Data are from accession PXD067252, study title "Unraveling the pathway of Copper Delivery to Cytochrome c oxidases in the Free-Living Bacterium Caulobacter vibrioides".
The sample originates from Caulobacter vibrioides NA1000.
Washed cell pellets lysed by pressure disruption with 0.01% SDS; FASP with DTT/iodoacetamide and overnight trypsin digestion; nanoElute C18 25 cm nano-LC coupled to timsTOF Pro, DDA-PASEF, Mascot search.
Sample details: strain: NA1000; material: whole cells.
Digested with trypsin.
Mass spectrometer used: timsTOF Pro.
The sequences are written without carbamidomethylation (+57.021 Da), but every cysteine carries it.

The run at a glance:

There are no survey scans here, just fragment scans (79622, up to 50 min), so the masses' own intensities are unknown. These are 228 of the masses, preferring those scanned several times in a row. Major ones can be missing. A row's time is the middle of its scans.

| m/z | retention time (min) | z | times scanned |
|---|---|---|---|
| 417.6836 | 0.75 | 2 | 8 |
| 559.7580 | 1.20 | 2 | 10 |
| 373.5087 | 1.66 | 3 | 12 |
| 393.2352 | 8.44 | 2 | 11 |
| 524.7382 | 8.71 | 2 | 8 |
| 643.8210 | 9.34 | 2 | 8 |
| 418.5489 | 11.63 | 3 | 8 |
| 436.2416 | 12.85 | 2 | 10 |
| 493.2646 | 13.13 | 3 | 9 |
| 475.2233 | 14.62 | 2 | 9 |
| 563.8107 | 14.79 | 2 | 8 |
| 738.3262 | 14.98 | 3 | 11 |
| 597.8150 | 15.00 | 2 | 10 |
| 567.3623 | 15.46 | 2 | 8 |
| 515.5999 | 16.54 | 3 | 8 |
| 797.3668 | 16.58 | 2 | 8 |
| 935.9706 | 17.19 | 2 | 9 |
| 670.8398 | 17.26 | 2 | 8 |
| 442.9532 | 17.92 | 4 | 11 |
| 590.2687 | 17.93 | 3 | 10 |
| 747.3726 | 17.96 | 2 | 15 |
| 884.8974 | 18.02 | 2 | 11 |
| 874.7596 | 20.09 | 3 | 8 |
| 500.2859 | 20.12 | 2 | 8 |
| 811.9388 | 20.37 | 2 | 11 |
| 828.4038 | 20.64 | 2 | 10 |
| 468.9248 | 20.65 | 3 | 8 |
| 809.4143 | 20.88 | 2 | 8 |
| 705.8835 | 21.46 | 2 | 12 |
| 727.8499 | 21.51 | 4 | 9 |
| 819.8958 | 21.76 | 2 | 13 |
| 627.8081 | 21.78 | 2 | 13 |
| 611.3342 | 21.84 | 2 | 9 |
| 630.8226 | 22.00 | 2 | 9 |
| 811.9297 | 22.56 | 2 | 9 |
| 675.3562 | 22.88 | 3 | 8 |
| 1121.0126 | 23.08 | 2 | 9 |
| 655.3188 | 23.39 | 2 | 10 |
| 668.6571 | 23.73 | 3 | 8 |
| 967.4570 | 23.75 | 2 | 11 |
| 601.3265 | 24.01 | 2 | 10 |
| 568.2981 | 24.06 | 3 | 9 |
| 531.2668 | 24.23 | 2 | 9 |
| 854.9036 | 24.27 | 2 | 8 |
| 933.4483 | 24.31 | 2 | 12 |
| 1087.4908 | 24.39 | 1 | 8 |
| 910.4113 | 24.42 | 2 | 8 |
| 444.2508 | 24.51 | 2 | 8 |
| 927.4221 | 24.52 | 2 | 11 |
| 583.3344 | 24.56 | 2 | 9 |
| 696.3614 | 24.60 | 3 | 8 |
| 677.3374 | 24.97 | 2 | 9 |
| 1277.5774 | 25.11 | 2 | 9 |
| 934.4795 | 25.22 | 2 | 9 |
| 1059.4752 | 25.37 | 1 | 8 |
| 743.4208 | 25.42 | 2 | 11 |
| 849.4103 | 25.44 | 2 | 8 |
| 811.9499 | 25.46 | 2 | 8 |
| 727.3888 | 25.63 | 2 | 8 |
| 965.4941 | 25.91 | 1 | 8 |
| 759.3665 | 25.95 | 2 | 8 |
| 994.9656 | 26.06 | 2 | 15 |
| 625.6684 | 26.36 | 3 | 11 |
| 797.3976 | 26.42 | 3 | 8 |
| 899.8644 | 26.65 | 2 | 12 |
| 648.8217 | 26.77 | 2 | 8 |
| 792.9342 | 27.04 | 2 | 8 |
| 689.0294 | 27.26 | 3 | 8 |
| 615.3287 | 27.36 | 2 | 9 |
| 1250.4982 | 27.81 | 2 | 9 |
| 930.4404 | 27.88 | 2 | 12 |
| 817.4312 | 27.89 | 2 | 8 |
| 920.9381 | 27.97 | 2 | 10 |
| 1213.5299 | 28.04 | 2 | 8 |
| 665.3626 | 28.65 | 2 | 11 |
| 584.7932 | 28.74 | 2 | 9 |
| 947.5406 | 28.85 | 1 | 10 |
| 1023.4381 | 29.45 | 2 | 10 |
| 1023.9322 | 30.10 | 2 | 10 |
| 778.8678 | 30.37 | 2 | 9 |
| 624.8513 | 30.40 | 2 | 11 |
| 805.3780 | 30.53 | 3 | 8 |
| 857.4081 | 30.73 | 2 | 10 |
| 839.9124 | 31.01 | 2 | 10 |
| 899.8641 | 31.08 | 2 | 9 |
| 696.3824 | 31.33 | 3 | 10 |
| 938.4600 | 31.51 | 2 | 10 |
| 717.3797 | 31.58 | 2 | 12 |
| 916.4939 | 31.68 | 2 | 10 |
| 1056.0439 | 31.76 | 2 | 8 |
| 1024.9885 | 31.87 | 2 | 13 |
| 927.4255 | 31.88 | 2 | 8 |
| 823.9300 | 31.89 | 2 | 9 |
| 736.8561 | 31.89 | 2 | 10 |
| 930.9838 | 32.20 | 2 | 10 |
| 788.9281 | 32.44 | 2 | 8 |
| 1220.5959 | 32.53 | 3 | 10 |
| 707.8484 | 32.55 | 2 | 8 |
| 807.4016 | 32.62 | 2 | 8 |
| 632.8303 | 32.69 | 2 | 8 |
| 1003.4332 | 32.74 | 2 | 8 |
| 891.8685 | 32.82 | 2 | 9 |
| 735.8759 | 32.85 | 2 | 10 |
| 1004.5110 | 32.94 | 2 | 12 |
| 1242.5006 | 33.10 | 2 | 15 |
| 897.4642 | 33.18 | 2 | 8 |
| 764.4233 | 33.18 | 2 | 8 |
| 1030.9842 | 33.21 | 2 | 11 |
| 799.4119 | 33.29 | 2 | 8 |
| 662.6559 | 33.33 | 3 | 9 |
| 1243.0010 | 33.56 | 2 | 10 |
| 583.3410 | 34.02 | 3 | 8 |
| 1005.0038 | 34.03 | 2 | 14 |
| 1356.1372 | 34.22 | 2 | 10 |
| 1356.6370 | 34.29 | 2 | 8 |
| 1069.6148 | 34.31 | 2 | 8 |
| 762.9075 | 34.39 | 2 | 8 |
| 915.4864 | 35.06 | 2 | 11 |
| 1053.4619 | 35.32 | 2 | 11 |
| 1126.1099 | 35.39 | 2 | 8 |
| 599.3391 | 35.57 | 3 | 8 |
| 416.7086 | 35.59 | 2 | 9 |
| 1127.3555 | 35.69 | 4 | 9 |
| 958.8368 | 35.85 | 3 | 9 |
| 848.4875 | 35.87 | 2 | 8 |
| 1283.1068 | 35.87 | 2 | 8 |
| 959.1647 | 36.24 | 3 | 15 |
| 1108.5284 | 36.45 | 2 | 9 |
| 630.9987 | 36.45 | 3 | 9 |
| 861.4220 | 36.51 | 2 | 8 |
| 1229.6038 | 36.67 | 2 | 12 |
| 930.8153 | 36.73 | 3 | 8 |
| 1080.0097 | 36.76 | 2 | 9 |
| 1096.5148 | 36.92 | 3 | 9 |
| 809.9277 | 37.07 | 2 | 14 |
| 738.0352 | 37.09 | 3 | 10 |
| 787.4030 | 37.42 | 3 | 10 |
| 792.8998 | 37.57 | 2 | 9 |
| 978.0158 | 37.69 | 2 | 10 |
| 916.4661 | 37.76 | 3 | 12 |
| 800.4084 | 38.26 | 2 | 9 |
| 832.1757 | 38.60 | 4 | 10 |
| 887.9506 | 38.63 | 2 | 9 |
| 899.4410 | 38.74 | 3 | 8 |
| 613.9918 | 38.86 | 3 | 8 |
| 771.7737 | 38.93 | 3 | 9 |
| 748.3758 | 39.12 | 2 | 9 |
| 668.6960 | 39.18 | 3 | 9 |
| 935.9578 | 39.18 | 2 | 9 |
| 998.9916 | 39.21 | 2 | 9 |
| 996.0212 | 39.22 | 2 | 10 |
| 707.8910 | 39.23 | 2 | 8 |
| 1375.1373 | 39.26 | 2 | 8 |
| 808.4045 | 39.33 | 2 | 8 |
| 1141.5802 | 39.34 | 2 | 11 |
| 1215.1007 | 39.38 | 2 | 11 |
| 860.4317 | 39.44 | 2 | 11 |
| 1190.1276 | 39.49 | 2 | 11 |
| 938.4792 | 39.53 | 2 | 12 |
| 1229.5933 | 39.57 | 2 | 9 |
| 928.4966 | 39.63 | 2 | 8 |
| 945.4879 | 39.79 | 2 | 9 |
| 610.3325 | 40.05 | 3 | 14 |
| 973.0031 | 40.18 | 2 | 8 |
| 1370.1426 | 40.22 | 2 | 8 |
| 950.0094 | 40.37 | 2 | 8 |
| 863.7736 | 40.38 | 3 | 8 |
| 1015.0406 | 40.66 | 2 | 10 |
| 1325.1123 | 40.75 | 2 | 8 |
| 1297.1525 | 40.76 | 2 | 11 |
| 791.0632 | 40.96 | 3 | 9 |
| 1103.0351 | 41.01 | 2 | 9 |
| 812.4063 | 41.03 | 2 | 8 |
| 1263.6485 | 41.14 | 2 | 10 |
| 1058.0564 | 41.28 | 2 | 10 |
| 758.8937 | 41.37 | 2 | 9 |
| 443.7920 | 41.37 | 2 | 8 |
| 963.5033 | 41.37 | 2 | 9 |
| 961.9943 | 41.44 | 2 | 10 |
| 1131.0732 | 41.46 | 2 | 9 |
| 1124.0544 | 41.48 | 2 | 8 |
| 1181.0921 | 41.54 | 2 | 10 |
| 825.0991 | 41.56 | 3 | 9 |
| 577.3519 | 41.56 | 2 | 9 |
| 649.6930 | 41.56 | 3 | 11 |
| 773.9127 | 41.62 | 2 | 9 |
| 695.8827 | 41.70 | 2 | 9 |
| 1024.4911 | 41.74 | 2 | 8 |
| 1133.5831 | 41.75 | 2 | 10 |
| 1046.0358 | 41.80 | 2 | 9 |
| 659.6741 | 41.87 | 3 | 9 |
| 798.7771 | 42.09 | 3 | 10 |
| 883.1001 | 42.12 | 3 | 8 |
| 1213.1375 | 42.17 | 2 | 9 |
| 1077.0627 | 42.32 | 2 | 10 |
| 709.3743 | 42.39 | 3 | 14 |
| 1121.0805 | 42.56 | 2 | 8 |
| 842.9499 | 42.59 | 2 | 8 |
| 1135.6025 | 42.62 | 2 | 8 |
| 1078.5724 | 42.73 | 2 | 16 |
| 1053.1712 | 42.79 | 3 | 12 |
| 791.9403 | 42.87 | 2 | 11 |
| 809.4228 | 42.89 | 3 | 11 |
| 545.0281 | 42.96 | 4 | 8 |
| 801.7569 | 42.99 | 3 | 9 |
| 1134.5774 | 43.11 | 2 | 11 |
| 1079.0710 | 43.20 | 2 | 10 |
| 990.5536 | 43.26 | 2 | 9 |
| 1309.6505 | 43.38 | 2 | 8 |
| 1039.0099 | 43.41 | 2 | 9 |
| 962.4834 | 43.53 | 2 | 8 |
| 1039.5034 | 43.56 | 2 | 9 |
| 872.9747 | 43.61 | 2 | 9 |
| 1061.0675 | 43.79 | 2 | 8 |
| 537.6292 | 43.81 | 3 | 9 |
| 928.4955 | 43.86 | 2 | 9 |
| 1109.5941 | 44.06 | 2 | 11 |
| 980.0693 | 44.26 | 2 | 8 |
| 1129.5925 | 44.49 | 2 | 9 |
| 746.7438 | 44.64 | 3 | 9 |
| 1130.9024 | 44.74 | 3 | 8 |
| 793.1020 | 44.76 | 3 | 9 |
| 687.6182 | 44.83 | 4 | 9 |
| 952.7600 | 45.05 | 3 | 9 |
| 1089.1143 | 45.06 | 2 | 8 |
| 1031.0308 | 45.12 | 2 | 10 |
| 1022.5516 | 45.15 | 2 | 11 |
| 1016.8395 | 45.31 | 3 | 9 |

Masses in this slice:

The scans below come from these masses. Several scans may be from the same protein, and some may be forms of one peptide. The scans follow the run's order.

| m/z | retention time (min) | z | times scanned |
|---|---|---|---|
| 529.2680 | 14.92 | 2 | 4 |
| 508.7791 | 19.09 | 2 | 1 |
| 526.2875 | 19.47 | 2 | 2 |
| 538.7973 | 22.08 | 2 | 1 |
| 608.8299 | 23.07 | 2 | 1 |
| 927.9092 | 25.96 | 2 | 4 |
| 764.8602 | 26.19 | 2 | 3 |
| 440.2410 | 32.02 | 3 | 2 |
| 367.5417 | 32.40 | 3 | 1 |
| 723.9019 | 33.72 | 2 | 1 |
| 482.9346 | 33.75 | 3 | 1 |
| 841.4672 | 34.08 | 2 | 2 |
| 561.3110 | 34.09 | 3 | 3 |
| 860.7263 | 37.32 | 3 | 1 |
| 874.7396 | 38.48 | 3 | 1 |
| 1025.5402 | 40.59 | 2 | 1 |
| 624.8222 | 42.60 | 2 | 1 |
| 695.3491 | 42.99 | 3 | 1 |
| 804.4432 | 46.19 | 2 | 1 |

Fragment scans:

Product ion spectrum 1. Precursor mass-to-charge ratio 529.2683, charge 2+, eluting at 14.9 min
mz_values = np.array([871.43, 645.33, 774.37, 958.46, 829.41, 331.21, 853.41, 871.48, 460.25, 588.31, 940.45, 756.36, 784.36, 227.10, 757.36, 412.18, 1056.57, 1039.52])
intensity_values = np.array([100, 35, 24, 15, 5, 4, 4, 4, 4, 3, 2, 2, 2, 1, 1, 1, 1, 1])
Best match: VSPEGQEGVR
Certainty: very strong, 99%
From: Methylglutaconyl-CoA hydratase (CCNA_02251, A0A0H3CA75)
Assignments:
y3	331.21
y4	460.25
y5	588.31
y6	645.33
y7	774.37
y8	871.43
y9	958.46
y7-H2O	756.36
y8-H2O	853.41
y9-H2O	940.45
PE internal	227.10
PEGQ internal	412.18

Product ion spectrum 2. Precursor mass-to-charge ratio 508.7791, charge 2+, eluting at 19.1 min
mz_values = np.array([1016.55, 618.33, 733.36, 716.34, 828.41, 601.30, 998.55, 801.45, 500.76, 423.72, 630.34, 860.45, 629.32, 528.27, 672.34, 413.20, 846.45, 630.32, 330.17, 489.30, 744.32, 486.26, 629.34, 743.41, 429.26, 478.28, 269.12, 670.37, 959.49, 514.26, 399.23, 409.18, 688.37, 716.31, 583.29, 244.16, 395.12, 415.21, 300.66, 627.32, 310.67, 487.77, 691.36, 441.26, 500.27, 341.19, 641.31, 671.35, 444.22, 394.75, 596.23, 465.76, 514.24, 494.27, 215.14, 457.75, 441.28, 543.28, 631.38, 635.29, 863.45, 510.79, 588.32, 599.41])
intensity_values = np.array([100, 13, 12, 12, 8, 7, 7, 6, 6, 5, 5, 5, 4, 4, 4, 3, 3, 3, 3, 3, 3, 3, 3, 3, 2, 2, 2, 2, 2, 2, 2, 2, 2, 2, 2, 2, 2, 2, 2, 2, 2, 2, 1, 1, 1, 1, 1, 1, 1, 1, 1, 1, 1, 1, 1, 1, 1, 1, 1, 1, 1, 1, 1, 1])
Best match: GLIDESARR
Certainty: strong, 95%
From: Methylglutaconyl-CoA hydratase (CCNA_02251, A0A0H3CA75)
Assignments:
y4	489.30
y5	618.33
y6	733.36
y7	846.45
y7++	423.72
b4	399.23
b5	528.27
y5-NH3	601.30
y5-H2O++	300.66
y6-NH3	716.34
y7-NH3++	415.21
b8-NH3++	413.20
precursor-NH3++	500.27
precursor	1016.55

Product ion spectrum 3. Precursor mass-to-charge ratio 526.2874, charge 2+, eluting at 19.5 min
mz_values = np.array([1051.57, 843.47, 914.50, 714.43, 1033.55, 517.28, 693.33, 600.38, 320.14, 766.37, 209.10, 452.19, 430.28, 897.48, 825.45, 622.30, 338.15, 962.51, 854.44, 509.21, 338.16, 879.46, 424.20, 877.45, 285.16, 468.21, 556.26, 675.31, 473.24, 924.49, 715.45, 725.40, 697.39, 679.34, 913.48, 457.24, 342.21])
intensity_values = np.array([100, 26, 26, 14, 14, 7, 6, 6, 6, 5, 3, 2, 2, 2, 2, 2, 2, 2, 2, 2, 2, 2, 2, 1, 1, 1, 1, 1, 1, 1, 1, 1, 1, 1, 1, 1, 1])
Best match: HAENGLAIAR
Certainty: very strong, 99%
From: Cystathionine beta-lyase (CCNA_01491, A0A0H3C825)
Assignments:
y4	430.28
y6	600.38
y7	714.43
y8	843.47
y9	914.50
b2	209.10
b3	338.15
b4	452.19
b5	509.21
b6	622.30
b7	693.33
b9	877.45
y3-NH3	342.21
y8-H2O	825.45
y9-NH3	897.48
b3-H2O	320.14
precursor-H2O++	517.28
precursor	1051.57
NGL internal	285.16

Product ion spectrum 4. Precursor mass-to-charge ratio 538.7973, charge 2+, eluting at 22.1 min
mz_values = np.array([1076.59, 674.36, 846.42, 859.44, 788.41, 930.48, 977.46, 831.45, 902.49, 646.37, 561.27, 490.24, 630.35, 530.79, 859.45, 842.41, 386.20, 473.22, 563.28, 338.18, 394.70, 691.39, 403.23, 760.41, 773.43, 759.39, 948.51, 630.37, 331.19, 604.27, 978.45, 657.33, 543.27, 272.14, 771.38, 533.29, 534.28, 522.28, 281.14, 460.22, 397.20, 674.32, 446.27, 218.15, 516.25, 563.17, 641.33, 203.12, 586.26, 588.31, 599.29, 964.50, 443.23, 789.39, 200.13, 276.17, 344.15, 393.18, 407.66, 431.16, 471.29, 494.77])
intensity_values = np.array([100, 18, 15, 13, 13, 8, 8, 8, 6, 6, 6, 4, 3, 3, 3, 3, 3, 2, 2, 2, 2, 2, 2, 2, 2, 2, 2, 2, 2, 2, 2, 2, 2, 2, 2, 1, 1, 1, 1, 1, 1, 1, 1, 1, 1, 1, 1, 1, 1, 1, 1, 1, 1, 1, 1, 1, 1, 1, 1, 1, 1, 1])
Best match: RGFEALNAAK
Certainty: very strong, 99%
From: Cystathionine beta-lyase (CCNA_01491, A0A0H3C825)
Assignments:
y2	218.15
y4	403.23
b4	490.24
b5	561.27
b5++	281.14
b6	674.36
b7	788.41
b7++	394.70
b8	859.44
b9	930.48
y4-NH3	386.20
y8-NH3	846.42
y9-H2O	902.49
b4-NH3	473.22
b5-H2O	543.27
b5-H2O++	272.14
b6-NH3	657.33
b7-NH3	771.38
b8-NH3	842.41
a6	646.37
a7	760.41
a8	831.45
precursor	1076.59

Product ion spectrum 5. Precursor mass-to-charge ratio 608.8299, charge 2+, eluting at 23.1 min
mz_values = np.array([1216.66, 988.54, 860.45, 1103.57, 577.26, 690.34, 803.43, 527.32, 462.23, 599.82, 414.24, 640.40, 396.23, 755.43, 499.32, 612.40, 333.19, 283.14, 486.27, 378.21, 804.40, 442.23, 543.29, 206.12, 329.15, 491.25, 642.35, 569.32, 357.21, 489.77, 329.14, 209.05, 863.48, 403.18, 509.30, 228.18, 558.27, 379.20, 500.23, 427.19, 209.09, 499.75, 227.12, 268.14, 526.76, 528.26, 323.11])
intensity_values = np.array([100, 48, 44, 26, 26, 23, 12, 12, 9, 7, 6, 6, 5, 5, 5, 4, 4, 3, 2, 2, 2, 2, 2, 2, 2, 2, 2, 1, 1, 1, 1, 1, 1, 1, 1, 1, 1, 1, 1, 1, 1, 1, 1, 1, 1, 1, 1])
Best match: LDKGLIDESAR
Certainty: very strong, 99%
From: Methylglutaconyl-CoA hydratase (CCNA_02251, A0A0H3CA75)
Assignments:
y3	333.19
y4	462.23
y5	577.26
y6	690.34
y7	803.43
y8	860.45
y9	988.54
y10	1103.57
b3	357.21
b4	414.24
b5	527.32
b6	640.40
b7	755.43
b7++	378.21
y9-NH3++	486.27
y10-H2O++	543.29
b4-H2O	396.23
b5-H2O	509.30
a5	499.32
precursor-H2O++	599.82
precursor	1216.66

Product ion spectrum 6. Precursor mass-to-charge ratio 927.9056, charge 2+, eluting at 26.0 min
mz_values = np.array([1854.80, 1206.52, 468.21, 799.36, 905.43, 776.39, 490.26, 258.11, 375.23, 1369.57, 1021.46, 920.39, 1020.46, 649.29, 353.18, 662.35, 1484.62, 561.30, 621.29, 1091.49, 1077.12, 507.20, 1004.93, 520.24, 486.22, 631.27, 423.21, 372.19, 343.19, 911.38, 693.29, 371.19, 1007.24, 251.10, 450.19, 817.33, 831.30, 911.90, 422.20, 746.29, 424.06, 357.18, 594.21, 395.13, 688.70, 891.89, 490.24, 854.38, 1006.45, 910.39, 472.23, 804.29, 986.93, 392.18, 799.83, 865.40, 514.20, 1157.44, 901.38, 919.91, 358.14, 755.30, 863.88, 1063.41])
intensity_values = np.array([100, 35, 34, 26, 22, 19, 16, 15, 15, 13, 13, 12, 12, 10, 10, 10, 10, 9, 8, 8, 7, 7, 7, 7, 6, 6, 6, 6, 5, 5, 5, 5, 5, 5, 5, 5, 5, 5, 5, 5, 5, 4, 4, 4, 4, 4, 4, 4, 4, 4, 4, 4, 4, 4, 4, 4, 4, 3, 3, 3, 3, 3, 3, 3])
Best match: EQLDYDADENTADTVR
Certainty: very strong, 99%
From: Tetratricopeptide repeat family protein (CCNA_03228, A0A0H3CBU7)
Assignments:
y3	375.23
y4	490.26
y5	561.30
y6	662.35
y7	776.39
y8	905.43
y9	1020.46
y10	1091.49
y11	1206.52
y12	1369.57
y13	1484.62
y14++	799.36
b2	258.11
b3	371.19
b4	486.22
b5	649.29
y15-H2O++	854.38
b3-H2O	353.18
b4-H2O	468.21
b5-H2O	631.27
b6-H2O	746.29
b7-H2O	817.33
a3	343.19
a5	621.29
precursor	1854.80
QLD internal	357.18
LDY internal	392.18
QLDY internal	520.24

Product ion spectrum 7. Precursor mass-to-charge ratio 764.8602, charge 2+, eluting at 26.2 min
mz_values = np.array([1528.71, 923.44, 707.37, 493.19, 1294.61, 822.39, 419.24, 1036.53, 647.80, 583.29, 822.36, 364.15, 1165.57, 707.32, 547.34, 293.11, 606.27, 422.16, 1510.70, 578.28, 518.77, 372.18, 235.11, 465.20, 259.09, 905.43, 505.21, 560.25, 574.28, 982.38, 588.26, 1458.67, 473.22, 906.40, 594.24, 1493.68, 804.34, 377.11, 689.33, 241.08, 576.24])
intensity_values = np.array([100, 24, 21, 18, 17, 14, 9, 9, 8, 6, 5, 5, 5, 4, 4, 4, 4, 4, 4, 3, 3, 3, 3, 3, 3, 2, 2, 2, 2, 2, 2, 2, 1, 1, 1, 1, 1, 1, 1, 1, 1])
Best match: not identified

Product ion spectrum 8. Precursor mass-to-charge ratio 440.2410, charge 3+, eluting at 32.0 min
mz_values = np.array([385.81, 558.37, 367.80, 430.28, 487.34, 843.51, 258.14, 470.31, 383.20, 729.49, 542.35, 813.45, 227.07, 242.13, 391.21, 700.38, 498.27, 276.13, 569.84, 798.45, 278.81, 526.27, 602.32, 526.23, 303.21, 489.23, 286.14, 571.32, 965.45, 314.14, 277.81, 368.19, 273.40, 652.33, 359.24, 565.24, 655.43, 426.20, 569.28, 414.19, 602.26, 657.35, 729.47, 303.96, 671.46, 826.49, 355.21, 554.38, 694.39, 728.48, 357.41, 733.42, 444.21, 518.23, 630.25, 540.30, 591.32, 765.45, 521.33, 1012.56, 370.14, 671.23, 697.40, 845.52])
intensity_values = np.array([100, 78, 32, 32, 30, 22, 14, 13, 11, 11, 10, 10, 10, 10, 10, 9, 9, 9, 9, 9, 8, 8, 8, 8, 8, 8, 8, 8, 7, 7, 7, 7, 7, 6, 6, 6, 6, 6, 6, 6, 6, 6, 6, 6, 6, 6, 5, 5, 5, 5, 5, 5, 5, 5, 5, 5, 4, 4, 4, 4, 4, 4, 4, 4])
Best match: AAFGEDGLAALRK
Certainty: very strong, 99%
From: Uncharacterized protein (CCNA_02436, A0A0H3CC34)
Assignments:
y2	303.21
y4	487.34
y5	558.37
y6	671.46
y7	728.48
y8	843.51
y4-NH3	470.31
y8-NH3	826.49
y10-NH3	1012.56
b7-H2O	630.25
AFG internal	276.13
DGL internal	286.14

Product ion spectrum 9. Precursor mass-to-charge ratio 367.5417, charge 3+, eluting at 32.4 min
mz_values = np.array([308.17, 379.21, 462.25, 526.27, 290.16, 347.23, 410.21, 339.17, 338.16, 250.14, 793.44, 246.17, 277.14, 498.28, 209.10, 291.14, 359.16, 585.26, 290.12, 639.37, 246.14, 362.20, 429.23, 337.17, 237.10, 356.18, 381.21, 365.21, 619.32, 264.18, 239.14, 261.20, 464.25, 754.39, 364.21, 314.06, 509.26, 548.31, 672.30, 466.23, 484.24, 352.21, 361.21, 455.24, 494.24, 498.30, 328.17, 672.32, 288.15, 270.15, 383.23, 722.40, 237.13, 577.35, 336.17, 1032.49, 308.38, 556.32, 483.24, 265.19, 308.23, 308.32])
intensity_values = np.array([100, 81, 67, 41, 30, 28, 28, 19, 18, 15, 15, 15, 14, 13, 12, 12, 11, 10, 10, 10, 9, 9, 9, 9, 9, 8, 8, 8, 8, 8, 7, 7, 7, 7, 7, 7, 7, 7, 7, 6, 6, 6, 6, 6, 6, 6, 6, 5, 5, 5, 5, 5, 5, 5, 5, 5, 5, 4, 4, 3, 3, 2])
Best match: AVHAFLDSLK
Certainty: very strong, 99%
From: Cystathionine beta-lyase (CCNA_01491, A0A0H3C825)
Assignments:
y3	347.23
y4	462.25
y6	722.40
y7	793.44
b3	308.17
b4	379.21
b5	526.27
b6	639.37
b7	754.39
b3-H2O	290.16
a5	498.28
HA internal	209.10
VH internal	237.13
LDSL internal	429.23

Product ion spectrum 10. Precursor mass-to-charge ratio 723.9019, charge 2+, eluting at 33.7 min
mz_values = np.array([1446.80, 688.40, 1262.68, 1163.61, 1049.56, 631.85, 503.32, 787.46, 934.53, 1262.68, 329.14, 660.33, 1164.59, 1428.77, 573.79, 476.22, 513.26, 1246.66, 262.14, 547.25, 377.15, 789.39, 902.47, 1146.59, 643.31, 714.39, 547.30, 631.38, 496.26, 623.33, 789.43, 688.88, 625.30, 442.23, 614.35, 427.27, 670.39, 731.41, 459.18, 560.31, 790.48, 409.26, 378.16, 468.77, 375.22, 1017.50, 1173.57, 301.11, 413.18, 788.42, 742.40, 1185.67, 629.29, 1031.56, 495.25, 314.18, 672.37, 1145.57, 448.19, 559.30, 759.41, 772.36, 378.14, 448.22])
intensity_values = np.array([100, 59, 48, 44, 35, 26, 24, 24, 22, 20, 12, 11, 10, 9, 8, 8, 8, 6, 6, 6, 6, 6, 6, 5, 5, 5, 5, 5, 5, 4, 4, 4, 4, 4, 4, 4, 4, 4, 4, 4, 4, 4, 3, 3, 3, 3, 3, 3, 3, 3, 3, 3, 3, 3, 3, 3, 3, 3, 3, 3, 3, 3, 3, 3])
Best match: ALVNDFVGQKLDK
Certainty: very strong, 99%
From: Methylglutaconyl-CoA hydratase (CCNA_02251, A0A0H3CA75)
Assignments:
y2	262.14
y3	375.22
y4	503.32
y5	631.38
y6	688.40
y7	787.46
y8	934.53
y9	1049.56
y10	1163.61
y11	1262.68
y11++	631.85
b5	513.26
b6	660.33
b7	759.41
b11	1185.67
y5-NH3	614.35
y6-H2O	670.39
y9-H2O	1031.56
y10-NH3	1146.59
y10-NH3++	573.79
y11-NH3++	623.33
b5-H2O	495.25
b6-NH3	643.31
a7	731.41
precursor	1446.80
GQK internal	314.18
VND internal	329.14
NDF internal	377.15
LVND internal	442.23
VNDF internal	476.22

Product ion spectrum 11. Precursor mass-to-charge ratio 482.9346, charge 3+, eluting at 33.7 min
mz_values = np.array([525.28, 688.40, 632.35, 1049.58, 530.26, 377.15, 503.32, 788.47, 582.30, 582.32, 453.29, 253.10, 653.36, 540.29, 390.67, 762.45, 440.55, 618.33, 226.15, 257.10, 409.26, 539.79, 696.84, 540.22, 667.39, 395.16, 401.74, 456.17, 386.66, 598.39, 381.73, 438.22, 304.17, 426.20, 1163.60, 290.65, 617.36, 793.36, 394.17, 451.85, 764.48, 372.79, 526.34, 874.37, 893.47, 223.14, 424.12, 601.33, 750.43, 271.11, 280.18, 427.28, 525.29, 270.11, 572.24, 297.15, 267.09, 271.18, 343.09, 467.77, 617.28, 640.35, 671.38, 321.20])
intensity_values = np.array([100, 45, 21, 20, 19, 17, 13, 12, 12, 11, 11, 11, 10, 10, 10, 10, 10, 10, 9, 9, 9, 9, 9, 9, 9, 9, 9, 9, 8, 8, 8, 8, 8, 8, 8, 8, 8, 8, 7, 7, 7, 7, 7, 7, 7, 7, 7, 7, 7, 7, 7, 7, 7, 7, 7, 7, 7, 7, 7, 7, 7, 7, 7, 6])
The same neutral mass as scan 10, in a different charge state and at about the same time. Recurring here: that scan's y4, y6, y9 and y10.
Best match: ALVNDFVGQKLDK
Certainty: strong, 90%
From: Methylglutaconyl-CoA hydratase (CCNA_02251, A0A0H3CA75)
Assignments:
y4	503.32
y6	688.40
y8++	467.77
y9	1049.58
y9++	525.28
y10	1163.60
y10++	582.30
y6-NH3	671.38
FVG internal	304.17

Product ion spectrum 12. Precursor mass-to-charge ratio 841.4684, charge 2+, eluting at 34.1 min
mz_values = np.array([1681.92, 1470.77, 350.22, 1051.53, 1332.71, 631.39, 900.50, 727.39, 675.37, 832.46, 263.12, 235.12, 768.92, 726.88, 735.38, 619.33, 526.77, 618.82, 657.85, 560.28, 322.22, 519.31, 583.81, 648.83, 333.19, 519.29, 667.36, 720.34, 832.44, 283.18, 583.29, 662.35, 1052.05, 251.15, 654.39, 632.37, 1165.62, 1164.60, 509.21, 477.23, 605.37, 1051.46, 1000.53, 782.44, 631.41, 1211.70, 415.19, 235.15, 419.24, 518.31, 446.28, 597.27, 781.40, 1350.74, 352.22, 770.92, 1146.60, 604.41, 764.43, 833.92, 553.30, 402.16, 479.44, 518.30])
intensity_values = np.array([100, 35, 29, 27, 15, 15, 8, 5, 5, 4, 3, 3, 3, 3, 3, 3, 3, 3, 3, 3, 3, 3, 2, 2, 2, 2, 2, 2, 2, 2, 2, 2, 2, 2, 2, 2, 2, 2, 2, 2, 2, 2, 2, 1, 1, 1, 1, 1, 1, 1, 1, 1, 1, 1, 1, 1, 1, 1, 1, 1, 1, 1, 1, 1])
Best match: VLHPALPGDAGHAIWK
Certainty: very strong, 99%
From: Cystathionine beta-lyase (CCNA_01491, A0A0H3C825)
Assignments:
y2	333.19
y3	446.28
y7	782.44
y10	1051.53
y11	1164.60
y13	1332.71
y14++	735.38
b3	350.22
b5	518.31
b6	631.39
b9	900.50
b12	1165.62
b13++	618.82
b14++	675.37
y11-H2O	1146.60
y13-H2O++	657.85
y14-NH3++	726.88
a3	322.22
precursor-H2O++	832.46
precursor	1681.92
LHPA internal	419.24
b13++ isotope	619.33

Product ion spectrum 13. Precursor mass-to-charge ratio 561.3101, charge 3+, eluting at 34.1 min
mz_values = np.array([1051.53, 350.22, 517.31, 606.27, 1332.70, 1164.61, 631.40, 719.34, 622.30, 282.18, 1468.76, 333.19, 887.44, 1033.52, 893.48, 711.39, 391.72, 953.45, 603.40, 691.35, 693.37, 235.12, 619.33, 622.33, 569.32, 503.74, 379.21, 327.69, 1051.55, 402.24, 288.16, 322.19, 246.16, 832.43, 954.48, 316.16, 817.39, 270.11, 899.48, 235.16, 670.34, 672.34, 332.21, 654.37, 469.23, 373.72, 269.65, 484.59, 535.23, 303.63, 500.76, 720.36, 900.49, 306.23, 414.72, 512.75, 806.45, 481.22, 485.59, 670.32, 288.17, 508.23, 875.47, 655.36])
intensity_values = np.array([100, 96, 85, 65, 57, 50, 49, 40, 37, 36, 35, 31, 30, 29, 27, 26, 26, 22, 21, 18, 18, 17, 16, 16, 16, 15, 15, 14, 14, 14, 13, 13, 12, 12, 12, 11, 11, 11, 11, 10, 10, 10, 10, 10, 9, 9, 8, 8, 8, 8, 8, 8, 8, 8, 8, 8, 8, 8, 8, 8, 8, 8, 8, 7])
The same neutral mass as scan 12, in a different charge state and at about the same time. Recurring here: scan 12's b3, b6, b9, y2, y10, y11 and y13.
Best match: VLHPALPGDAGHAIWK
Certainty: very strong, 99%
From: Cystathionine beta-lyase (CCNA_01491, A0A0H3C825)
Assignments:
y2	333.19
y4	517.31
y5	654.37
y5++	327.69
y6	711.39
y7++	391.72
y9	954.48
y10	1051.53
y11	1164.61
y13	1332.70
b3	350.22
b6	631.40
b9	900.49
y2-NH3	316.16
y9-NH3++	469.23
y10-H2O	1033.52
b3-H2O	332.21
a6	603.40
HP internal	235.12
HAI internal	322.19
GHAI internal	379.21

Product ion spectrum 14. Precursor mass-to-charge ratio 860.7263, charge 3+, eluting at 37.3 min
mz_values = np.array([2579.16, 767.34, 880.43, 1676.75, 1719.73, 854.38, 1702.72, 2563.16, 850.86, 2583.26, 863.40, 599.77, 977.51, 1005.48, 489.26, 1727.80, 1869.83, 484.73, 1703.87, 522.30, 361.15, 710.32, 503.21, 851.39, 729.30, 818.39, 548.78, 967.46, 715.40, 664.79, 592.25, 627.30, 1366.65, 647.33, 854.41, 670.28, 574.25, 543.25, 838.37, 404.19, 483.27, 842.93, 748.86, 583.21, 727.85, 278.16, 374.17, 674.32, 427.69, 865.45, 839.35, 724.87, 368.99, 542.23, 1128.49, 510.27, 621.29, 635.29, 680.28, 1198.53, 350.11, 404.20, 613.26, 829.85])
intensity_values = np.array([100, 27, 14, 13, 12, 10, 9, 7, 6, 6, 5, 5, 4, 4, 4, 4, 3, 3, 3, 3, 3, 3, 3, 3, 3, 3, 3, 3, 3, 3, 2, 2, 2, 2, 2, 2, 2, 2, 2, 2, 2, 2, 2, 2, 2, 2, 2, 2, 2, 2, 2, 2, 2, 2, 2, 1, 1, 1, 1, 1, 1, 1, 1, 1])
Best match: ALLDHCGLPFEEACLSPHENDR
Certainty: strong, 90%
From: Tetratricopeptide repeat family protein (CCNA_03228, A0A0H3CBU7)
Assignments:
y3	404.19
y5	670.28
y7	854.38
y7++	427.69
y8	967.46
y10	1198.53
y10++	599.77
y14++	850.86
b6	710.32
b7	767.34
b8	880.43
b11++	627.30
CLS internal	361.15
PFE internal	374.17
PFEE internal	503.21
PFEEA internal	574.25

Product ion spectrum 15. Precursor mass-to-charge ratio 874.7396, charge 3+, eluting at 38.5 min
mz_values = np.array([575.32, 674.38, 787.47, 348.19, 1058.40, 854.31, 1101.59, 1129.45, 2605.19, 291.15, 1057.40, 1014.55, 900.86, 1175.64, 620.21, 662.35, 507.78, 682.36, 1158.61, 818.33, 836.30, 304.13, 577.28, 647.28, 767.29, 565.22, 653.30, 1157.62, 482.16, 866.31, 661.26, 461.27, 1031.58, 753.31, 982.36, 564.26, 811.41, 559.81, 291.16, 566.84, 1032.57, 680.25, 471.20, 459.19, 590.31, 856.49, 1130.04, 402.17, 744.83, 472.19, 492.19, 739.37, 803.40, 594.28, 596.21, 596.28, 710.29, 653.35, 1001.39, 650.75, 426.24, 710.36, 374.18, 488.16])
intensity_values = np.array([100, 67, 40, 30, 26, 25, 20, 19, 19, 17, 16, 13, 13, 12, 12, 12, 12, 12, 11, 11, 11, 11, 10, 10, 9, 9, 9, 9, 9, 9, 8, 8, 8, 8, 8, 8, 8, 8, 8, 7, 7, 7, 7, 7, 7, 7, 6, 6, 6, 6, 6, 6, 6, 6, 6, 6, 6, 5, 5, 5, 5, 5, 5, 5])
Best match: no confident match

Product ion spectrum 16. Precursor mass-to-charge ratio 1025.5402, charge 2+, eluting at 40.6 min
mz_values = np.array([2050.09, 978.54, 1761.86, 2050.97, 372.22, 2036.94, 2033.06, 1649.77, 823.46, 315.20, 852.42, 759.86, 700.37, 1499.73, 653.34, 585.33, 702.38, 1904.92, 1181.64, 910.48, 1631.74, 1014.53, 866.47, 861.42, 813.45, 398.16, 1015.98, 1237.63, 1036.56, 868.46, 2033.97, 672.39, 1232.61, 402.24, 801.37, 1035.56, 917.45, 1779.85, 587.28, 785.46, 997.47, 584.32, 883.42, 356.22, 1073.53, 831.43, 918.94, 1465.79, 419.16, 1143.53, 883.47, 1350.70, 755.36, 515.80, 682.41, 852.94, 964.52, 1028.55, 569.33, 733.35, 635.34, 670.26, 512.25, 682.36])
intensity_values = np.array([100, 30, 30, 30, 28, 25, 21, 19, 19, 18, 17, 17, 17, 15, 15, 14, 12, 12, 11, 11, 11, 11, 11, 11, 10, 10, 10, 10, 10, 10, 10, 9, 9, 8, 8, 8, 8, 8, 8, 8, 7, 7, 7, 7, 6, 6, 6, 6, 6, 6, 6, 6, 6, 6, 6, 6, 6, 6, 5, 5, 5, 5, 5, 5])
Best match: MIGDLGLLSDGPPAAQAAPQK
Certainty: strong, 90%
From: Curli production assembly/transport component csgg (CCNA_02207, A0A0H3CBG3)
Assignments:
y3	372.22
y10	978.54
y11	1035.56
y13	1237.63
y14	1350.70
b6	587.28
b7	700.37
b8	813.45
b5-H2O	512.25
b7-H2O	682.36
a8	785.46
y11 isotope	1036.56
Probable second peptide in the scan: EIIIDPANPAPCAGSLIPAK, charge 2, m/z 1024.05; its peaks: y3 315.20, b5 584.32, b8 866.47, y12 1181.64

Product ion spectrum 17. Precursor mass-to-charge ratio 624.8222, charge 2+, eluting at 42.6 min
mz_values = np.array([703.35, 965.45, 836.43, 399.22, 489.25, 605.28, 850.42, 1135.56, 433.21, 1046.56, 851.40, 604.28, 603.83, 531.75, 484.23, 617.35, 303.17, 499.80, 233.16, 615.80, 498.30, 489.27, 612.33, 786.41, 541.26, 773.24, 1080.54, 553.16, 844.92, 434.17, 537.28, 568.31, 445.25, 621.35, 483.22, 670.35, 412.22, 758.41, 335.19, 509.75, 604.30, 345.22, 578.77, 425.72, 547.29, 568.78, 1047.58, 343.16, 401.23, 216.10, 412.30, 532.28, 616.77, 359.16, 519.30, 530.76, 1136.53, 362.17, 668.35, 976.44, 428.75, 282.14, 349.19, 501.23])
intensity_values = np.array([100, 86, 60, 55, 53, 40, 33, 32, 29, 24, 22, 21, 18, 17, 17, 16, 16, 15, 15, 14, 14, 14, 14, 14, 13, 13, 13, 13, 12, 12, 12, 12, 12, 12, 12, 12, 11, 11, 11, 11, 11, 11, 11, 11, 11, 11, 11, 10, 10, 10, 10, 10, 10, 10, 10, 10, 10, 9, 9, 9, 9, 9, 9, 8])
Best match: LGIDFVDWQR
Certainty: very strong, 99%
From: Tryptophan halogenase (CCNA_02899, A0A0H3CAY9)
Assignments:
y2	303.17
y3	489.25
y4	604.28
y5	703.35
y6	850.42
y6++	425.72
y7	965.45
y7++	483.22
y9	1135.56
b4	399.22
y8-H2O++	530.76
DFV internal	362.17
GIDF internal	433.21

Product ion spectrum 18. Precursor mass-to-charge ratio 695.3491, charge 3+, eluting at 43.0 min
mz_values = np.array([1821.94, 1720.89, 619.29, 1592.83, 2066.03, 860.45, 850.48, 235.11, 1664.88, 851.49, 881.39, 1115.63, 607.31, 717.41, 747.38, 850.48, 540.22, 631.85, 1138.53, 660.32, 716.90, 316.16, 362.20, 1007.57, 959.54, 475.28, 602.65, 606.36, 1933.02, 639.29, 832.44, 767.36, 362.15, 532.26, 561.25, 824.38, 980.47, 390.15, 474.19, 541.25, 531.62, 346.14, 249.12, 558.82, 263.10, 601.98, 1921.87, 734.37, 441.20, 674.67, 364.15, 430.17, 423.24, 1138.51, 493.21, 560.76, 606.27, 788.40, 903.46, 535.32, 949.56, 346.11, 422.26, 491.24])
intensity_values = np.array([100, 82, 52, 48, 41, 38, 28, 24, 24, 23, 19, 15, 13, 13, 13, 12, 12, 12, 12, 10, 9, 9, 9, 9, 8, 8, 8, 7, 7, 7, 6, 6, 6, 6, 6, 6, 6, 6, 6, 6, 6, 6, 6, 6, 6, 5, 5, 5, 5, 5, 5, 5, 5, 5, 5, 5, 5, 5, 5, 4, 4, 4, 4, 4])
Best match: DFTGACGLFGVVLKPCSQK
Certainty: very strong, 99%
From: Cystathionine beta-lyase (CCNA_01491, A0A0H3C825)
Assignments:
y3	362.20
y5	619.29
y6	747.38
y7	860.45
y8	959.54
y10	1115.63
y11++	631.85
y13++	716.90
y14	1592.83
y15++	832.44
y16	1720.89
y17	1821.94
b2	263.10
b3	364.15
y14-NH3++	788.40
b3-H2O	346.14
b5-H2O	474.19
a2	235.11
FT internal	249.12
TGAC internal	390.15
y13++ isotope	717.41

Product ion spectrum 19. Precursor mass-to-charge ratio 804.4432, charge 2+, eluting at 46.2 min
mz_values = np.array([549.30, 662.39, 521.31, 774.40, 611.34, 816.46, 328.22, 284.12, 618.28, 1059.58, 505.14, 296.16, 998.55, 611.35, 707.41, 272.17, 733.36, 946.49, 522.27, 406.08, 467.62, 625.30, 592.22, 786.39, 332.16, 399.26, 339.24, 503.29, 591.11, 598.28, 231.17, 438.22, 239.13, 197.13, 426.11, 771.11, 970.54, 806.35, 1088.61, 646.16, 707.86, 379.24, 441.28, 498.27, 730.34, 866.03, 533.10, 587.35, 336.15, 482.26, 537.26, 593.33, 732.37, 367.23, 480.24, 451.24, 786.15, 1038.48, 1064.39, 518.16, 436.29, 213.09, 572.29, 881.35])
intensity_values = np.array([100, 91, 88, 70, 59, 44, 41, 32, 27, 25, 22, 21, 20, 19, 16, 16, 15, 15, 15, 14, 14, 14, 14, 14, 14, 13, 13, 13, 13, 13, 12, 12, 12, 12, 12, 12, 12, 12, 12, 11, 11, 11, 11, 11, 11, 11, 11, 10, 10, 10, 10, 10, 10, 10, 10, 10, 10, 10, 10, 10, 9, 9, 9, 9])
Best match: [-17.0265]-QALGPVLTAYPDAPVI
Certainty: very strong, 99%
From: Tetratricopeptide repeat family protein (CCNA_03228, A0A0H3CBU7)
Assignments:
y2	231.17
y3	328.22
y4	399.26
y6	611.34
y7	774.40
y9	946.49
y10	1059.58
b3	296.16
b6	549.30
b7	662.39
y6-H2O	593.33
b4-NH3	336.15
b9-H2O	816.46
a6	521.31
AYP internal	332.16
LGPV internal	367.23
PDAPV internal	480.24

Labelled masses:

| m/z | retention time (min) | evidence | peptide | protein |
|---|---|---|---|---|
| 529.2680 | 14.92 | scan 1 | VSPEGQEGVR | Methylglutaconyl-CoA hydratase (A0A0H3CA75) |
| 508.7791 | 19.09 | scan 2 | GLIDESARR | Methylglutaconyl-CoA hydratase (A0A0H3CA75) |
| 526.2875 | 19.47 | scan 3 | HAENGLAIAR | Cystathionine beta-lyase (A0A0H3C825) |
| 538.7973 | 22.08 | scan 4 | RGFEALNAAK | Cystathionine beta-lyase (A0A0H3C825) |
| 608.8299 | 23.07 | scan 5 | LDKGLIDESAR | Methylglutaconyl-CoA hydratase (A0A0H3CA75) |
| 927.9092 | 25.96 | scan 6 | EQLDYDADENTADTVR | Tetratricopeptide repeat family protein (A0A0H3CBU7) |
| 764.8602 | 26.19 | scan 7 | not assigned | - |
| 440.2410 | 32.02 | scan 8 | AAFGEDGLAALRK | Uncharacterized protein (A0A0H3CC34) |
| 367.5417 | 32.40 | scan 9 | AVHAFLDSLK | Cystathionine beta-lyase (A0A0H3C825) |
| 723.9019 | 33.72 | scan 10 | ALVNDFVGQKLDK | Methylglutaconyl-CoA hydratase (A0A0H3CA75) |
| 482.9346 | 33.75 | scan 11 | ALVNDFVGQKLDK | Methylglutaconyl-CoA hydratase (A0A0H3CA75) |
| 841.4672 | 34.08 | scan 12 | VLHPALPGDAGHAIWK | Cystathionine beta-lyase (A0A0H3C825) |
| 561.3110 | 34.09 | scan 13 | VLHPALPGDAGHAIWK | Cystathionine beta-lyase (A0A0H3C825) |
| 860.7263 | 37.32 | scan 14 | ALLDHCGLPFEEACLSPHENDR | Tetratricopeptide repeat family protein (A0A0H3CBU7) |
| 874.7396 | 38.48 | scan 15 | not assigned | - |
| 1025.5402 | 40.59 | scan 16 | MIGDLGLLSDGPPAAQAAPQK | Curli production assembly/transport component csgg (A0A0H3CBG3) |
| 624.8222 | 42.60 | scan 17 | LGIDFVDWQR | Tryptophan halogenase (A0A0H3CAY9) |
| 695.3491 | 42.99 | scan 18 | DFTGACGLFGVVLKPCSQK | Cystathionine beta-lyase (A0A0H3C825) |
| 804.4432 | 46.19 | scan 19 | [-17.0265]-QALGPVLTAYPDAPVI | Tetratricopeptide repeat family protein (A0A0H3CBU7) |

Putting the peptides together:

- Scans 1, 2, 5, 10 and 11: 4 peptides of Methylglutaconyl-CoA hydratase (CCNA_02251, A0A0H3CA75). These scans cover residues 231-252 and 258-267 of its 279 residues.
- Scans 3, 4, 9, 12, 13 and 18: 5 peptides of Cystathionine beta-lyase (CCNA_01491, A0A0H3C825). These scans cover residues 257-266, 277-292, 294-322 and 376-385 of its 386 residues.
- Scans 6, 14 and 19: 3 peptides of Tetratricopeptide repeat family protein (CCNA_03228, A0A0H3CBU7). These scans cover residues 384-399, 603-624 and 658-673 of its 673 residues.